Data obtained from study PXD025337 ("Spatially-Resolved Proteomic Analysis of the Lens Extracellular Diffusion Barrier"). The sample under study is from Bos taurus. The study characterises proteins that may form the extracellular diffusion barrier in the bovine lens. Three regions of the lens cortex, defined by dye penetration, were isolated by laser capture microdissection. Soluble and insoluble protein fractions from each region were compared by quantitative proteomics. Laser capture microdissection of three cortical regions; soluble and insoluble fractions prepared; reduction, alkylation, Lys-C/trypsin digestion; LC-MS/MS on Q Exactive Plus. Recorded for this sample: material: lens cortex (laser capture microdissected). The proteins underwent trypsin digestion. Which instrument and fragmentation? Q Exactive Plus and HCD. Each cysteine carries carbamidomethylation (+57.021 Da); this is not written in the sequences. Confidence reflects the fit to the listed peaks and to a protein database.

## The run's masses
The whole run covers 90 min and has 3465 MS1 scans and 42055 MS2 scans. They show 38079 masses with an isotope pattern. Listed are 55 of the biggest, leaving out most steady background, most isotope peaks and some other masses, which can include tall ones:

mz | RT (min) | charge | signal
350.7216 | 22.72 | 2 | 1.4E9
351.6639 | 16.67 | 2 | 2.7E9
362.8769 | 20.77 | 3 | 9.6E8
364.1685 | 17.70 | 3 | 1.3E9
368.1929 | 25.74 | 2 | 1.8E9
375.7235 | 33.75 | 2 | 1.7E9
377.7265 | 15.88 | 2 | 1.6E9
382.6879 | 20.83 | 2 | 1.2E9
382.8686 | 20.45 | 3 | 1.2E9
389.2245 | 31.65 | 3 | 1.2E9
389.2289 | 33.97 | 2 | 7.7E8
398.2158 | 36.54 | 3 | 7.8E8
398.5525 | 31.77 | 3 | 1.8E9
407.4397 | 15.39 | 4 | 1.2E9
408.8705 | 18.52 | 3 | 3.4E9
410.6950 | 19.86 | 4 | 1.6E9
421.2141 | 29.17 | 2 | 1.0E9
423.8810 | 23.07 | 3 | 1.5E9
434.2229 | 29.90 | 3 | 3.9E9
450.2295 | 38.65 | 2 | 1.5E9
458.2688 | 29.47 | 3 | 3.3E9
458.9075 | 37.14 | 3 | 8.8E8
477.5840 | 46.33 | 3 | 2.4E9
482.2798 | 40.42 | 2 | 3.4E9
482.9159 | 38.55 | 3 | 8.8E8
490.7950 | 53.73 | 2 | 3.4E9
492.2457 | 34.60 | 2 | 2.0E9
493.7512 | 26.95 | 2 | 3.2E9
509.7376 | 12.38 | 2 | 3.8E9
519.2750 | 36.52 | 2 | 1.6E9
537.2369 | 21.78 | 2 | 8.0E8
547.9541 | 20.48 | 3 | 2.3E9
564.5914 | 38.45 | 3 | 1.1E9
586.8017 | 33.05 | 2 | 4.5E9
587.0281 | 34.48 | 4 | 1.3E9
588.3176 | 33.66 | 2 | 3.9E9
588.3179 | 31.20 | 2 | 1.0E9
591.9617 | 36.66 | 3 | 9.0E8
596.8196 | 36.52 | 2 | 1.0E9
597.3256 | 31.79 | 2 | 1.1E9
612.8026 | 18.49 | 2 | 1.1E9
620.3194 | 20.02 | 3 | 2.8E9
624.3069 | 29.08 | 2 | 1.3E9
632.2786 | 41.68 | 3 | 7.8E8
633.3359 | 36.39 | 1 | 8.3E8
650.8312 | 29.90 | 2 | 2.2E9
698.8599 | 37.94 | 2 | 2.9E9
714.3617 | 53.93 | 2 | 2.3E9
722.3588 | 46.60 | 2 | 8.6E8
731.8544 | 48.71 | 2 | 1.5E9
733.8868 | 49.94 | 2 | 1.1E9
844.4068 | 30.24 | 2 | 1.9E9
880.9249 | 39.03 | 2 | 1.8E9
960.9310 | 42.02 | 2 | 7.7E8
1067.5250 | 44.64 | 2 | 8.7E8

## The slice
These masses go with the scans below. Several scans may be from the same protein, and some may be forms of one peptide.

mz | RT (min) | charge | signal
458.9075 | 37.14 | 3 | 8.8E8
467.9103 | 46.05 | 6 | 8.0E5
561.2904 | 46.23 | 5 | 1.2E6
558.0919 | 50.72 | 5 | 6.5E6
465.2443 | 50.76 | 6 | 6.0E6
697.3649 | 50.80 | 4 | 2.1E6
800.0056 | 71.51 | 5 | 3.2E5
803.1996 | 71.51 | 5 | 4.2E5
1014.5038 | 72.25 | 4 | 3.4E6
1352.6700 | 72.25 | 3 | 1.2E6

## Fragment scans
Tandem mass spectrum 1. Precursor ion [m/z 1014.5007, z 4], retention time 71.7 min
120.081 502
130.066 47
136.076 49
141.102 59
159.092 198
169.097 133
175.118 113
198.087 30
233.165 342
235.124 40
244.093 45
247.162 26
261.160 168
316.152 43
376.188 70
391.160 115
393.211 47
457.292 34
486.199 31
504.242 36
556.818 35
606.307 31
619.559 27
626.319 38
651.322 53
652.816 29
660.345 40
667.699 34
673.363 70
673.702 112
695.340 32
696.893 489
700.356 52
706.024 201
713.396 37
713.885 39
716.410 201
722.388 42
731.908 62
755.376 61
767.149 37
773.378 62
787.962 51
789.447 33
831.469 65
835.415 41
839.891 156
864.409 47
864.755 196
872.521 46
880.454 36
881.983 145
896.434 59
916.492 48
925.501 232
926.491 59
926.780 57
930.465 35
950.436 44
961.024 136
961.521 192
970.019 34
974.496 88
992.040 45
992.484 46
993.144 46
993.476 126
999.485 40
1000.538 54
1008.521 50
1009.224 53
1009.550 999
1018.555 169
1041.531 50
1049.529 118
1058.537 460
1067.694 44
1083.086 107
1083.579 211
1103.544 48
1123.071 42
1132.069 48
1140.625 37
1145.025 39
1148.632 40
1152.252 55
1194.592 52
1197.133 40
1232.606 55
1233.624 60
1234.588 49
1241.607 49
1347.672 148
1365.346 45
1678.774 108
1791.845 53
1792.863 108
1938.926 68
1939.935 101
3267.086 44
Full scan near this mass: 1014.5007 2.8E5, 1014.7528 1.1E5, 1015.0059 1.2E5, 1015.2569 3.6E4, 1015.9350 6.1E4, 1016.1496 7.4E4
Proposed peptide: LFDQFFGEHLLESDLFPASTSLS[Phospho]PFYLRPPSFLR as its M+1 isotope
Conf.: favoured, 65%
Lower-ranked matches: LFDQFFGEHLLESDLFPASTS[Phospho]LSPFYLRPPSFLR as its M+1 isotope, outside chance, 30%
The fragments leave the site open.
Peaks accounted for (first sequence): y18-H3PO4(2+) (1009.550) | immonium F (120.081) | y11(2+) (696.893) | y18(2+) (1058.537) | a2 (233.165) | y16-H3PO4(2+) (925.501) | y19-H3PO4(2+) M+1 (1083.579) | y18(3+) (706.024) | y6 (716.410) | y17-H3PO4(2+) M+1 (961.521) | b2 (261.160) | b14(2+) (839.891) | b11 (1347.672) | y15-H3PO4(2+) (881.983) | y17-H3PO4(2+) (961.024) | int(PA) (169.097) | y18-H2O(2+) (1049.529) | int(FDQ) (391.160) | y1 (175.118) | b14 (1678.774) | b15 M+1 (1792.863) | y19-H3PO4(2+) (1083.086) | b16 M+1 (1939.935) | y16(2+) (974.496) | b3 (376.188) | b16 (1938.926) | y14-H3PO4(2+) (831.469) | b13-H2O(2+) (773.378) | int(PA-CO) (141.102) | b15(2+) (896.434) | b15 (1791.845) | b10 (1234.588) | immonium Y (136.076) | y19(2+) (1132.069) | int(DQ) (244.093) | int(SDL) (316.152) | y19-H2O(2+) (1123.071) | y21-H3PO4(2+) (1197.133) | y14(2+) (880.454) | b4 (504.242)

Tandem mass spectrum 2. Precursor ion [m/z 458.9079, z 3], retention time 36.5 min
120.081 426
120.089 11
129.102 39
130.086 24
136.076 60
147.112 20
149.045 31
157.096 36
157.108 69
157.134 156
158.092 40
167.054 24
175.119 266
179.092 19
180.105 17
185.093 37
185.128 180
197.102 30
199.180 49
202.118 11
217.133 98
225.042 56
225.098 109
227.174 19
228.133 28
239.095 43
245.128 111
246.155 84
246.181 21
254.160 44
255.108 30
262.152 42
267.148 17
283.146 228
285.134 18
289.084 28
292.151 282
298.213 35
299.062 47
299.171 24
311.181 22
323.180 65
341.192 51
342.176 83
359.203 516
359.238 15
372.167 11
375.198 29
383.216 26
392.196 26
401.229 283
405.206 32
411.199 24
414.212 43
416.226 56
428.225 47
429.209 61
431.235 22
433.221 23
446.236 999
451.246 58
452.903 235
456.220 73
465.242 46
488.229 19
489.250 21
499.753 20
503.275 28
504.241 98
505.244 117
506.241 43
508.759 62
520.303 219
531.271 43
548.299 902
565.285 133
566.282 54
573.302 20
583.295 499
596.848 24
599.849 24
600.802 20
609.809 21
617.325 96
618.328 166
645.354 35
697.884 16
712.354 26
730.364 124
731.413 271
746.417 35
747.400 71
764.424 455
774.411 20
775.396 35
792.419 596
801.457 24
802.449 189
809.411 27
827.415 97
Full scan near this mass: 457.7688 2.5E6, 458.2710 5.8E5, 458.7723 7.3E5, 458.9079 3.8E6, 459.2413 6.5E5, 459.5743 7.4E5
Proposed peptide: RPFFPFHSPSR
Conf.: secure, 99%
Peaks accounted for: y4 (446.236) | b4 (548.299) | b6 (792.419) | y3 (359.203) | y5 (583.295) | a6 (764.424) | immonium F (120.081) | b3 (401.229) | y5(2+) (292.151) | y1 (175.119) | prec-H2O(3+) (452.903) | y5-H2O(2+) (283.146) | a4 (520.303) | y5-H2O (565.285) | y6 (730.364) | y2-NH3 (245.128) | int(HS) (225.098) | y7 (827.415) | y3-NH3 (342.176) | y1-H2O (157.108) | b5(2+) (323.180) | b8(2+) (508.759) | y4-NH3 (429.209) | y3-H2O (341.192) | y4-H2O (428.225) | b7(2+) (465.242) | b2 (254.160) | y7(2+) (414.212) | b4-NH3 (531.271) | y2 (262.152) | y1-NH3 (158.092) | int(SP) (185.093) | int(SP-CO) (157.096) | b5 (645.354) | b6-NH3 (775.396) | y7-H2O(2+) (405.206) | int(HS-CO) (197.102) | y7-H2O (809.411) | int(PFF) (392.196) | y6-H2O (712.354) | b3-H2O (383.216) | int(PFFP) (489.250) | y10(2+) (609.809) | b8-H2O(2+) (499.753) | b10(2+) (600.802) | b6-H2O (774.411) | int(FH) (285.134) | y3(2+) (180.105) | int(FHS) (372.167)
Probably co-isolated: IALLEEAR/2 at m/z 457.77, with b2 (185.128) | y2 (246.155) | b3 (298.213) | y3 (375.198) | y4 (504.241) | y5 (617.325)

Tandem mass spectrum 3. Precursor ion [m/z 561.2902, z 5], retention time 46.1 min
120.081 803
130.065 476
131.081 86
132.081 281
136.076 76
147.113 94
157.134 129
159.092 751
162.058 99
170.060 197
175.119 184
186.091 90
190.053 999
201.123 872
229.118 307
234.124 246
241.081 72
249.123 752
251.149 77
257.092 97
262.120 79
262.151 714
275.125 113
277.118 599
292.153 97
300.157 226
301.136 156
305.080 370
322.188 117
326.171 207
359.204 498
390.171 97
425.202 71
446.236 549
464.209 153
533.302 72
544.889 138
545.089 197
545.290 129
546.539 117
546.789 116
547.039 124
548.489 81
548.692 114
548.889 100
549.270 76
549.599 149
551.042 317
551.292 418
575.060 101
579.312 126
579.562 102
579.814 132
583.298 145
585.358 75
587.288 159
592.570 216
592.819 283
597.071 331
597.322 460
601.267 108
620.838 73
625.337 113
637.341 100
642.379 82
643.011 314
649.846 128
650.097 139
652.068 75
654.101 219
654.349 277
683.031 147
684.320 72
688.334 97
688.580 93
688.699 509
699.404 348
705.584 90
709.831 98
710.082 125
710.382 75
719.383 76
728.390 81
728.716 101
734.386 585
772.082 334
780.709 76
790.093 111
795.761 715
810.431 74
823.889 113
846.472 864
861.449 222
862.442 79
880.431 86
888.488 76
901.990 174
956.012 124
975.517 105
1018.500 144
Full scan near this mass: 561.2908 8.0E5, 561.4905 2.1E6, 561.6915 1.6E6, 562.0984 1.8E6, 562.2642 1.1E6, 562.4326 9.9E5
Against scan 2, this peptide measures about 1427.71 Da heavier. Recurring here: that scan's y1, y2, y3, y4, y5 and y5(2+).
Proposed peptide: [Acetyl]-M[Oxidation]DIAIHHPWIRRPFFPFHSPSR
Conf.: secure, 99%
Peaks accounted for: b1 (190.053) | immonium F (120.081) | immonium W (159.092) | y19(3+) (795.761) | y2 (262.151) | y17(3+) (734.386) | y4 (446.236) | y16(3+) (688.699) | y3 (359.204) | b2 (305.080) | y18(3+) (772.082) | y15(3+) (643.011) | int(DIA) (300.157) | y1 (175.119) | y5 (583.298) | int(AIH) (322.188) | prec-CH4SO(5+) M+1 (548.692) | prec-CH4SO(5+) M+2 (548.889) | a1 (162.058) | y5(2+) (292.153) | a3 (390.171) | prec-CH4SO(5+) (548.489) | b2-CH4SO (241.081) | b4-CH4SO (425.202)

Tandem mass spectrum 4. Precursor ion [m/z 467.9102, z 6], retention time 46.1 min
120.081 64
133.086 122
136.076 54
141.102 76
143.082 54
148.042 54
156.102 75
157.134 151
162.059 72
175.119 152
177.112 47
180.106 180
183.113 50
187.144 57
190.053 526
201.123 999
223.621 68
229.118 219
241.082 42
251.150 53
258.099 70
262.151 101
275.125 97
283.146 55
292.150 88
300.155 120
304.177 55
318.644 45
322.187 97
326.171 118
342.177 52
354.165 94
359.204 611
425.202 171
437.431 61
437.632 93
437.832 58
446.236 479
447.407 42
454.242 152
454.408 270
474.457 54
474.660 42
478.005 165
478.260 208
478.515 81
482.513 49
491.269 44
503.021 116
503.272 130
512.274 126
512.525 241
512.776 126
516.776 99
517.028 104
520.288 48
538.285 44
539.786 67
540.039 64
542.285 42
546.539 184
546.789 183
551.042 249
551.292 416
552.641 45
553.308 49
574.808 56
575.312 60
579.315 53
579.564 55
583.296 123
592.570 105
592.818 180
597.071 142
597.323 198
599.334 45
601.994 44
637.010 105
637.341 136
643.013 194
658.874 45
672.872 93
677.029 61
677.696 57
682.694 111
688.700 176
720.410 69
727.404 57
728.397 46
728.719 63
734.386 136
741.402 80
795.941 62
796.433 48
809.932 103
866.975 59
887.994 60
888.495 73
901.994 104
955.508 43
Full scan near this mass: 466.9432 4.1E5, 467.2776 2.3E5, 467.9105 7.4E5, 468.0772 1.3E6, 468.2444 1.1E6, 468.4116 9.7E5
Same neutral mass as scan 3, at another charge and at about the same time. Shared peaks include that scan's y2, y3, y4, y5, y5(2+), y15(3+), y16(3+) and y17(3+).
Proposed peptide: [Acetyl]-M[Oxidation]DIAIHHPWIRRPFFPFHSPSR
Conf.: probable, 90%
Peaks accounted for: y3 (359.204) | b1 (190.053) | y4 (446.236) | y15(3+) (643.013) | y3(2+) (180.106) | y16(3+) (688.700) | b4-CH4SO (425.202) | y1 (175.119) | y17(3+) (734.386) | y5 (583.296) | int(DIA) (300.155) | y2 (262.151) | int(AIH) (322.187) | b3-CH4SO (354.165) | y5(2+) (292.150) | a1 (162.059) | y4(2+) (223.621) | immonium F (120.081) | y5-H2O(2+) (283.146) | y3-NH3 (342.177) | b5-CH4SO (538.285) | y15-NH3(2+) (955.508) | b2-CH4SO (241.082)

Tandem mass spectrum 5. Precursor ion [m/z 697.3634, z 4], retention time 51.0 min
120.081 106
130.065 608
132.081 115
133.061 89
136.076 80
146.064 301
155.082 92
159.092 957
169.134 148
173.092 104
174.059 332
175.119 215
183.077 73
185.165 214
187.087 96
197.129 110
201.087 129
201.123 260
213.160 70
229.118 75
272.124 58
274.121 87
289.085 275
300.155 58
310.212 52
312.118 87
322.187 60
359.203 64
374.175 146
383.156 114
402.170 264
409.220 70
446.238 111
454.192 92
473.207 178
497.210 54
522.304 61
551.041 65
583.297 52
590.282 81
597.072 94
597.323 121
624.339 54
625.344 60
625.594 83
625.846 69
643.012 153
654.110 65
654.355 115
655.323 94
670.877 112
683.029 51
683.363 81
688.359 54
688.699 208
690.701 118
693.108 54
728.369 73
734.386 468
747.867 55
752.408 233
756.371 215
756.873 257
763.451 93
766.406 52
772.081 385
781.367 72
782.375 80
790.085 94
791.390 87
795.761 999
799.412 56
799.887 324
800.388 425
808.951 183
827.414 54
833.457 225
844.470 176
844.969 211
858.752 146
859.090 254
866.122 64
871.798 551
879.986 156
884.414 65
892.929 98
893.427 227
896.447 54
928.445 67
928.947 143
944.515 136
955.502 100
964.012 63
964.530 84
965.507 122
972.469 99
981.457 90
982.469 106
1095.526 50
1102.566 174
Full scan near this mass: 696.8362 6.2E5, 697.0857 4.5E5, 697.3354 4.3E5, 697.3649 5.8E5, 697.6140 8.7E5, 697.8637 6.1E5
Relative to scan 3, this peptide measures about 15.99 Da lighter. Shared peaks include that scan's y3, y4, y5, y15(3+), y16(3+), y17(3+), y18(3+) and y19(3+). Shifted by that mass: that scan's b1 to 174.059, b2 to 289.085.
Proposed peptide: [Acetyl]-MDIAIHHPWIRRPFFPFHSPSR
Conf.: secure, 99%
Peaks accounted for: y19(3+) (795.761) | immonium W (159.092) | y21(3+) (871.798) | y17(3+) (734.386) | y18(3+) (772.081) | b1 (174.059) | a1 (146.064) | b2 (289.085) | b3 (402.170) | int(DI-CO) (201.123) | y1 (175.119) | y16(3+) (688.699) | b4 (473.207) | b17(2+) (1102.566) | y15(3+) (643.012) | a3 (374.175) | y19(4+) M+1 (597.323) | y4 (446.238) | immonium F (120.081) | y15-NH3(2+) (955.502) | y19(4+) (597.072) | y20(4+) M+1 (625.594) | int(DI) (229.118) | y20(4+) M+2 (625.846) | y3 (359.203) | y15(2+) (964.012) | int(AIH) (322.187) | y20(4+) (625.344) | int(DIA) (300.155) | int(SPS) (272.124) | prec-NH3(4+) (693.108) | y7 (827.414) | y5 (583.297)

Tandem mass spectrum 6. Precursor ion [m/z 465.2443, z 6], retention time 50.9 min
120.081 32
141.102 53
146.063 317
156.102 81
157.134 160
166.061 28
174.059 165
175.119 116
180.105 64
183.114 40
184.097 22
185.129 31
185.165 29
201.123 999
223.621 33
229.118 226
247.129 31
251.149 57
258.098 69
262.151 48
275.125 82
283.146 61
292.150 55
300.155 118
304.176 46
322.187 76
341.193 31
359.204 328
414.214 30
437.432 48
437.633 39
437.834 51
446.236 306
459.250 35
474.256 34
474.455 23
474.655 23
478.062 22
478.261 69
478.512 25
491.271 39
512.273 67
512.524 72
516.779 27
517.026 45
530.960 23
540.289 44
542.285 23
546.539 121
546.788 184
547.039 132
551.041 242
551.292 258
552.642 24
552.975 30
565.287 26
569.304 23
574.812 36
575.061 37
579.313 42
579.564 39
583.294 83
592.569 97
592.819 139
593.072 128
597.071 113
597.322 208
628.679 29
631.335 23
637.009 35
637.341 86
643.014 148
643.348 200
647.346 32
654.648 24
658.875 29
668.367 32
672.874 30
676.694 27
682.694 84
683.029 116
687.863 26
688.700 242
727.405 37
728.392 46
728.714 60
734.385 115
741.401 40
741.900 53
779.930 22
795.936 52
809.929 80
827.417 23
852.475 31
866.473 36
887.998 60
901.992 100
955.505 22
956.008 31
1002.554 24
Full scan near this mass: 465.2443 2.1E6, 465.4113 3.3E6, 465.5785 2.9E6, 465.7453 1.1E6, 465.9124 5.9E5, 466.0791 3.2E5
Same neutral mass as scan 5, at another charge and at about the same time. Shared peaks include that scan's y1, y3, y4, y5, y7, y15(3+), y16(3+) and y17(3+).
Proposed peptide: [Acetyl]-MDIAIHHPWIRRPFFPFHSPSR
Conf.: secure, 99%
Peaks accounted for: y3 (359.204) | a1 (146.063) | y4 (446.236) | y16(3+) (688.700) | y15(3+) M+1 (643.348) | b1 (174.059) | y15(3+) (643.014) | int(DIA) (300.155) | y1 (175.119) | y17(3+) (734.385) | y5 (583.294) | int(AIH) (322.187) | y3(2+) (180.105) | y5-H2O(2+) (283.146) | y5(2+) (292.150) | y2 (262.151) | y4(2+) (223.621) | immonium F (120.081) | y3-H2O (341.193) | y15-NH3(2+) M+1 (956.008) | y7(2+) (414.214) | y11(2+) (687.863) | y5-H2O (565.287) | y7 (827.417) | y15-NH3(2+) (955.505)

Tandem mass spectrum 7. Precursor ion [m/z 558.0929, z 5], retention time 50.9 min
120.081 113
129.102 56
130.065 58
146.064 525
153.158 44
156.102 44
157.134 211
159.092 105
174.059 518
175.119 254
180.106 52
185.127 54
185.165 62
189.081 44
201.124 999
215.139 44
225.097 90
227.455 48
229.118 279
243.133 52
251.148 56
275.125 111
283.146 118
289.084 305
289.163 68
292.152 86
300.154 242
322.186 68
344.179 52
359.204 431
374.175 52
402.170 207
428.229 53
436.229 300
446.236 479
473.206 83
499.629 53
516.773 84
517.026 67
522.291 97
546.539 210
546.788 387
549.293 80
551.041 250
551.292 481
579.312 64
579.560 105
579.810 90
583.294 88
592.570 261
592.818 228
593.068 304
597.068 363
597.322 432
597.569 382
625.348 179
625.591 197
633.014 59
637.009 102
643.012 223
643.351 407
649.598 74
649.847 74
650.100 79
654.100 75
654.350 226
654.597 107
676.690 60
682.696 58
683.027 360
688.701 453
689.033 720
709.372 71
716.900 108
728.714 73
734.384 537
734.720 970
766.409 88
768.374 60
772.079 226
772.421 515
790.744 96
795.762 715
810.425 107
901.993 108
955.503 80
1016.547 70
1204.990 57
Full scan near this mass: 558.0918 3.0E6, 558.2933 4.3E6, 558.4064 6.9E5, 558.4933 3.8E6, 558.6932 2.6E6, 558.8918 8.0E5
Same neutral mass as scan 5, at another charge and at about the same time. Recurring here: scan 5's y3, y4, y5, y15(3+), y16(3+), y17(3+), y18(3+) and y19(3+).
Proposed peptide: [Acetyl]-MDIAIHHPWIRRPFFPFHSPSR
Conf.: secure, 99%
Peaks accounted for: y17(3+) M+1 (734.720) | y16(3+) M+1 (689.033) | y19(3+) (795.762) | y17(3+) (734.384) | a1 (146.064) | b1 (174.059) | y4 (446.236) | y16(3+) (688.701) | y3 (359.204) | y15(3+) M+1 (643.351) | b2 (289.084) | y1 (175.119) | int(DIA) (300.154) | y18(3+) (772.079) | y15(3+) (643.012) | b3 (402.170) | y5-H2O(2+) (283.146) | immonium F (120.081) | immonium W (159.092) | y5 (583.294) | y5(2+) (292.152) | b4 (473.206) | y15-NH3(2+) (955.503) | int(AIH) (322.186) | y4-H2O (428.229) | a3 (374.175) | y3(2+) (180.106)

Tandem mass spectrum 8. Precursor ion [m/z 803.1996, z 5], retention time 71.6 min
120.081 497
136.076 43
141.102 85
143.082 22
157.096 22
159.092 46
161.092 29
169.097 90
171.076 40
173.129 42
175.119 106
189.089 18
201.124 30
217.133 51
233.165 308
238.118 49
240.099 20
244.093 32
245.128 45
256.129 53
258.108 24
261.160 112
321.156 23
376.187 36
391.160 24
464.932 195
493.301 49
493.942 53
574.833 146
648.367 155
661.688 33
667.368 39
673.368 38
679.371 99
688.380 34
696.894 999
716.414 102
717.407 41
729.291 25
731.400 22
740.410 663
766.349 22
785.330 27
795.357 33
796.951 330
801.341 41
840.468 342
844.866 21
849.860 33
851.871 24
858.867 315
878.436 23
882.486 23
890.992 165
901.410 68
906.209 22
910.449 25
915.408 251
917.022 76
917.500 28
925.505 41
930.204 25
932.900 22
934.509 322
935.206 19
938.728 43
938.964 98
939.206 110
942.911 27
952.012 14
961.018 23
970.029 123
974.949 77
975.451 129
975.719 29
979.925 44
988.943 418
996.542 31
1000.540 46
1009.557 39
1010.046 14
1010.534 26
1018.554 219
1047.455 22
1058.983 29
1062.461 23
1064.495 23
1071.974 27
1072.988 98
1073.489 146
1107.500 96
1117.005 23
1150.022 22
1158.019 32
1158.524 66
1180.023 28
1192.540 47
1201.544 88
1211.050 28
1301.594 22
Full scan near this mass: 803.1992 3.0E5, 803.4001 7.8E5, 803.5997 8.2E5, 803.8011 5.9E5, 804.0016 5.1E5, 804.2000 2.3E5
Proposed peptide: LFDQFFGEHLLESDLFPASTSLSPFYLRPPSFLR plus a calcium ion in place of two protons (+37.947 Da), site not determined
Conf.: probable, 90%
Peaks accounted for: y11(2+) (696.894) | y12(2+) (740.410) | immonium F (120.081) | b16(2+) (988.943) | y14(2+) (840.468) | y13(2+) (796.951) | y16(2+) (934.509) | b14(2+) (858.867) | a2 (233.165) | b15(2+) (915.408) | y18(2+) (1018.554) | y11(3+) (464.932) | y15(2+) (890.992) | y10(2+) (648.367) | b18(2+) M+1 (1073.489) | y9(2+) (574.833) | y17(2+) (970.029) | b2 (261.160) | y1 (175.119) | y6 (716.414) | y18(3+) (679.371) | b18(2+) (1072.988) | b19-H2O(2+) (1107.500) | int(PA) (169.097) | b21-H2O(2+) (1201.544) | int(PA-CO) (141.102) | b20-NH3(2+) (1158.524) | y12(3+) (493.942) | int(PAS) (256.129) | int(FP-CO) (217.133) | int(PAS-H2O) (238.118) | y8(2+) (493.301) | int(FP) (245.128) | immonium Y (136.076) | int(SL-CO) (173.129) | y16-H2O(2+) (925.505) | int(ST-H2O) (171.076) | y18-H2O(2+) (1009.557) | b3 (376.187) | y11-NH3(2+) (688.380) | b14-H2O(2+) (849.860) | b20-H2O(2+) (1158.019) | int(DQ) (244.093) | int(SL) (201.124) | int(ST-CO) (161.092) | int(FDQ) (391.160) | y17-H2O(2+) (961.018) | y15-NH3(2+) (882.486) | b23-H2O(2+) (1301.594) | y12-H2O(2+) (731.400) | int(ST) (189.089) | y18-NH3(2+) (1010.046)

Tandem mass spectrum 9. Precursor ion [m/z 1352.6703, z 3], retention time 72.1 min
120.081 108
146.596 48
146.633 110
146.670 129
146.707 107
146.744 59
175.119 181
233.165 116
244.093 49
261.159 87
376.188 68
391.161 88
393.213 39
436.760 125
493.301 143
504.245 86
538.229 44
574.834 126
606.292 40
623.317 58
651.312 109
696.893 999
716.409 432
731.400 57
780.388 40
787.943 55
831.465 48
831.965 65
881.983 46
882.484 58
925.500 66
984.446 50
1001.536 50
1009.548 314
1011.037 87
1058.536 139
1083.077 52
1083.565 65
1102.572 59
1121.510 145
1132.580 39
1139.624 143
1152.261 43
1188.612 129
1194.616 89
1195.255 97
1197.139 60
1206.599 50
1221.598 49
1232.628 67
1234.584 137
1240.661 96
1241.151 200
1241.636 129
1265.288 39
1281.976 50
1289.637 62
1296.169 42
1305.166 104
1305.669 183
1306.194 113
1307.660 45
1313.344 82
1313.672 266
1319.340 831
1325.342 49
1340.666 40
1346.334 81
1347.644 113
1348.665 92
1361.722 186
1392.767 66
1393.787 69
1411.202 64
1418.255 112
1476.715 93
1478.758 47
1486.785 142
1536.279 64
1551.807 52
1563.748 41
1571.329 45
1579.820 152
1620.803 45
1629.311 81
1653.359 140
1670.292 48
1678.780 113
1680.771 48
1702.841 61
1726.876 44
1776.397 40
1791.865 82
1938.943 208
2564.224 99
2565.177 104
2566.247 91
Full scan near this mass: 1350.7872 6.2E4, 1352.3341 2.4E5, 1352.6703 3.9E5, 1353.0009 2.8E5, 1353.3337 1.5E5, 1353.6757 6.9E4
Proposed peptide: LFDQFFGEHLLESDLFPASTSLS[Phospho]PFYLRPPSFLR as its M+2 isotope
Conf.: secure, 99%
Peaks accounted for: y11(2+) (696.893) | prec-H3PO4(3+) (1319.340) | y6 (716.409) | y18-H3PO4(2+) (1009.548) | b16 (1938.943) | y24-H3PO4(2+) (1361.722) | y23-H3PO4(2+) M+1 (1305.669) | y1 (175.119) | y28-H3PO4(2+) (1579.820) | b9 (1121.510) | y8(2+) (493.301) | y20-H3PO4(2+) (1139.624) | y26-H3PO4(2+) (1486.785) | y29-H3PO4(2+) (1653.359) | y18(2+) (1058.536) | b10 (1234.584) | y20(2+) (1188.612) | y9(2+) (574.834) | y7(2+) (436.760) | a2 (233.165) | b14 (1678.780) | y25-H3PO4(2+) (1418.255) | b5 (651.312) | immonium F (120.081) | y23-H3PO4(2+) (1305.166) | b23-H3PO4 (2564.224) | y22-H3PO4(2+) (1240.661) | b12 (1476.715) | int(FDQ) (391.161) | b2 (261.159) | b4 (504.245) | b15 (1791.865) | prec-NH3(3+) (1346.334) | b3 (376.188) | y16-H3PO4(2+) (925.500) | y11 (1392.767) | y14-H3PO4(2+) M+1 (831.965) | y22(2+) (1289.637) | y21-H3PO4(2+) (1197.139) | y15-H3PO4(2+) M+1 (882.484) | a5 (623.317) | y12-H3PO4(2+) (731.400) | y13-H3PO4(2+) (787.943) | y19-H3PO4(2+) (1083.077) | b8 (984.446) | a10 (1206.599) | int(DQ) (244.093) | y14-H3PO4(2+) (831.465) | y15-H3PO4(2+) (881.983) | b28-H3PO4(2+) (1620.803) | y30-H3PO4(2+) (1726.876) | int(FDQF) (538.229) | b13 (1563.748) | y12(2+) (780.388) | y32(3+) (1265.288)

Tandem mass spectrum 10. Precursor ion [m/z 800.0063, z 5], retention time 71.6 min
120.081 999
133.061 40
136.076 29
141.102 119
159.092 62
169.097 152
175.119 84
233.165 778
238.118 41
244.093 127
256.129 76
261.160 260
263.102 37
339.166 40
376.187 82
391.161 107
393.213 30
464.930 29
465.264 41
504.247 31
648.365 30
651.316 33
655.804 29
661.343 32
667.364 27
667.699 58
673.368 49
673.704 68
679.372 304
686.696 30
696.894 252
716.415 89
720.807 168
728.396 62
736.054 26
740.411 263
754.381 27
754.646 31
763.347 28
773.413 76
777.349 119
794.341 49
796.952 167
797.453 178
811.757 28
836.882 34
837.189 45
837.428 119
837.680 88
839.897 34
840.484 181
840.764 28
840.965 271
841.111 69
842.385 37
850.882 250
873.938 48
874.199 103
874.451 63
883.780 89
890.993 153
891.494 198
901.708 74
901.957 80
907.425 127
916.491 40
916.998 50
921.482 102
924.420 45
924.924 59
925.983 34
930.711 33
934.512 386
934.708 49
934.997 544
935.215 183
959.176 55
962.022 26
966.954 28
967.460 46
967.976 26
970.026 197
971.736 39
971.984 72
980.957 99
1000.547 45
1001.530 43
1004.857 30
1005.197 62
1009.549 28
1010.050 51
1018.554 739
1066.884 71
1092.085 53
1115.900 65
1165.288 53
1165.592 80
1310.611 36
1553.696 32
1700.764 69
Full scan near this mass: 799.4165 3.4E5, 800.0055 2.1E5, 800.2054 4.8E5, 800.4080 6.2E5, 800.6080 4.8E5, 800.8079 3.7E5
Proposed peptide: unidentified

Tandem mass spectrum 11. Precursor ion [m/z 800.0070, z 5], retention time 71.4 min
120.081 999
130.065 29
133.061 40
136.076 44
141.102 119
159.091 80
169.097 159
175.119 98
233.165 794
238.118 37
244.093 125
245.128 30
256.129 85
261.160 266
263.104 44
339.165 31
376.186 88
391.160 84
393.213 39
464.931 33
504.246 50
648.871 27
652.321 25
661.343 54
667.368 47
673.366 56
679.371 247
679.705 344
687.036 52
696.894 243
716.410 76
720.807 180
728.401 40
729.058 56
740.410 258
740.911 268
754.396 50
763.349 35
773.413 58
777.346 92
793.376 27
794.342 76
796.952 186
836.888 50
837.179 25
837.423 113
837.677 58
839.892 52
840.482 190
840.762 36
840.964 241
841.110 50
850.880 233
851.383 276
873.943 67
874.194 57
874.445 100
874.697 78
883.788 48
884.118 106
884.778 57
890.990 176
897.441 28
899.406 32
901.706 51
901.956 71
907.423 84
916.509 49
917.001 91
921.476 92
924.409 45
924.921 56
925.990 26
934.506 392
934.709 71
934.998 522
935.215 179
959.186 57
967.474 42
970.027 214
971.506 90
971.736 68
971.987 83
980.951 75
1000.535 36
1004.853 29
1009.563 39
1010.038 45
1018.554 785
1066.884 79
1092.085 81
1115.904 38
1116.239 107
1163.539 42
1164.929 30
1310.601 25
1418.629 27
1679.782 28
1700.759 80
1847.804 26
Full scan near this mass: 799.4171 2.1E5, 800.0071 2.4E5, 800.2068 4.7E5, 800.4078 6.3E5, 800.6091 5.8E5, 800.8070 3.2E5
Proposed peptide: not identified

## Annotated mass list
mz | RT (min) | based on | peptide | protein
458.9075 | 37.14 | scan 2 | RPFFPFHSPSR | CRYAB
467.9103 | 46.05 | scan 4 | [Acetyl]-M[Oxidation]DIAIHHPWIRRPFFPFHSPSR | CRYAB
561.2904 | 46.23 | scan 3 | [Acetyl]-M[Oxidation]DIAIHHPWIRRPFFPFHSPSR | CRYAB
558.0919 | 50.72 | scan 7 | [Acetyl]-MDIAIHHPWIRRPFFPFHSPSR | CRYAB
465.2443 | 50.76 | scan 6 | [Acetyl]-MDIAIHHPWIRRPFFPFHSPSR | CRYAB
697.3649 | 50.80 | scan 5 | [Acetyl]-MDIAIHHPWIRRPFFPFHSPSR | CRYAB
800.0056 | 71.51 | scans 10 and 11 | not assigned | -
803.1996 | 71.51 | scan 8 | LFDQFFGEHLLESDLFPASTSLSPFYLRPPSFLR and a calcium ion in place of two protons (+37.947 Da), position not fixed by the fragments | CRYAB
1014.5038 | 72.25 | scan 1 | LFDQFFGEHLLESDLFPASTSLS[Phospho]PFYLRPPSFLR as its M+1 isotope (site uncertain) | CRYAB
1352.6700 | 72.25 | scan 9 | LFDQFFGEHLLESDLFPASTSLS[Phospho]PFYLRPPSFLR as its M+2 isotope | CRYAB

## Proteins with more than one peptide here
- Scans 1, 2, 3, 4, 5, 6, 7, 8 and 9: 3 peptides of Alpha-crystallin B chain (CRYAB, P02510). These scans cover residues 1-56 of its 175 residues.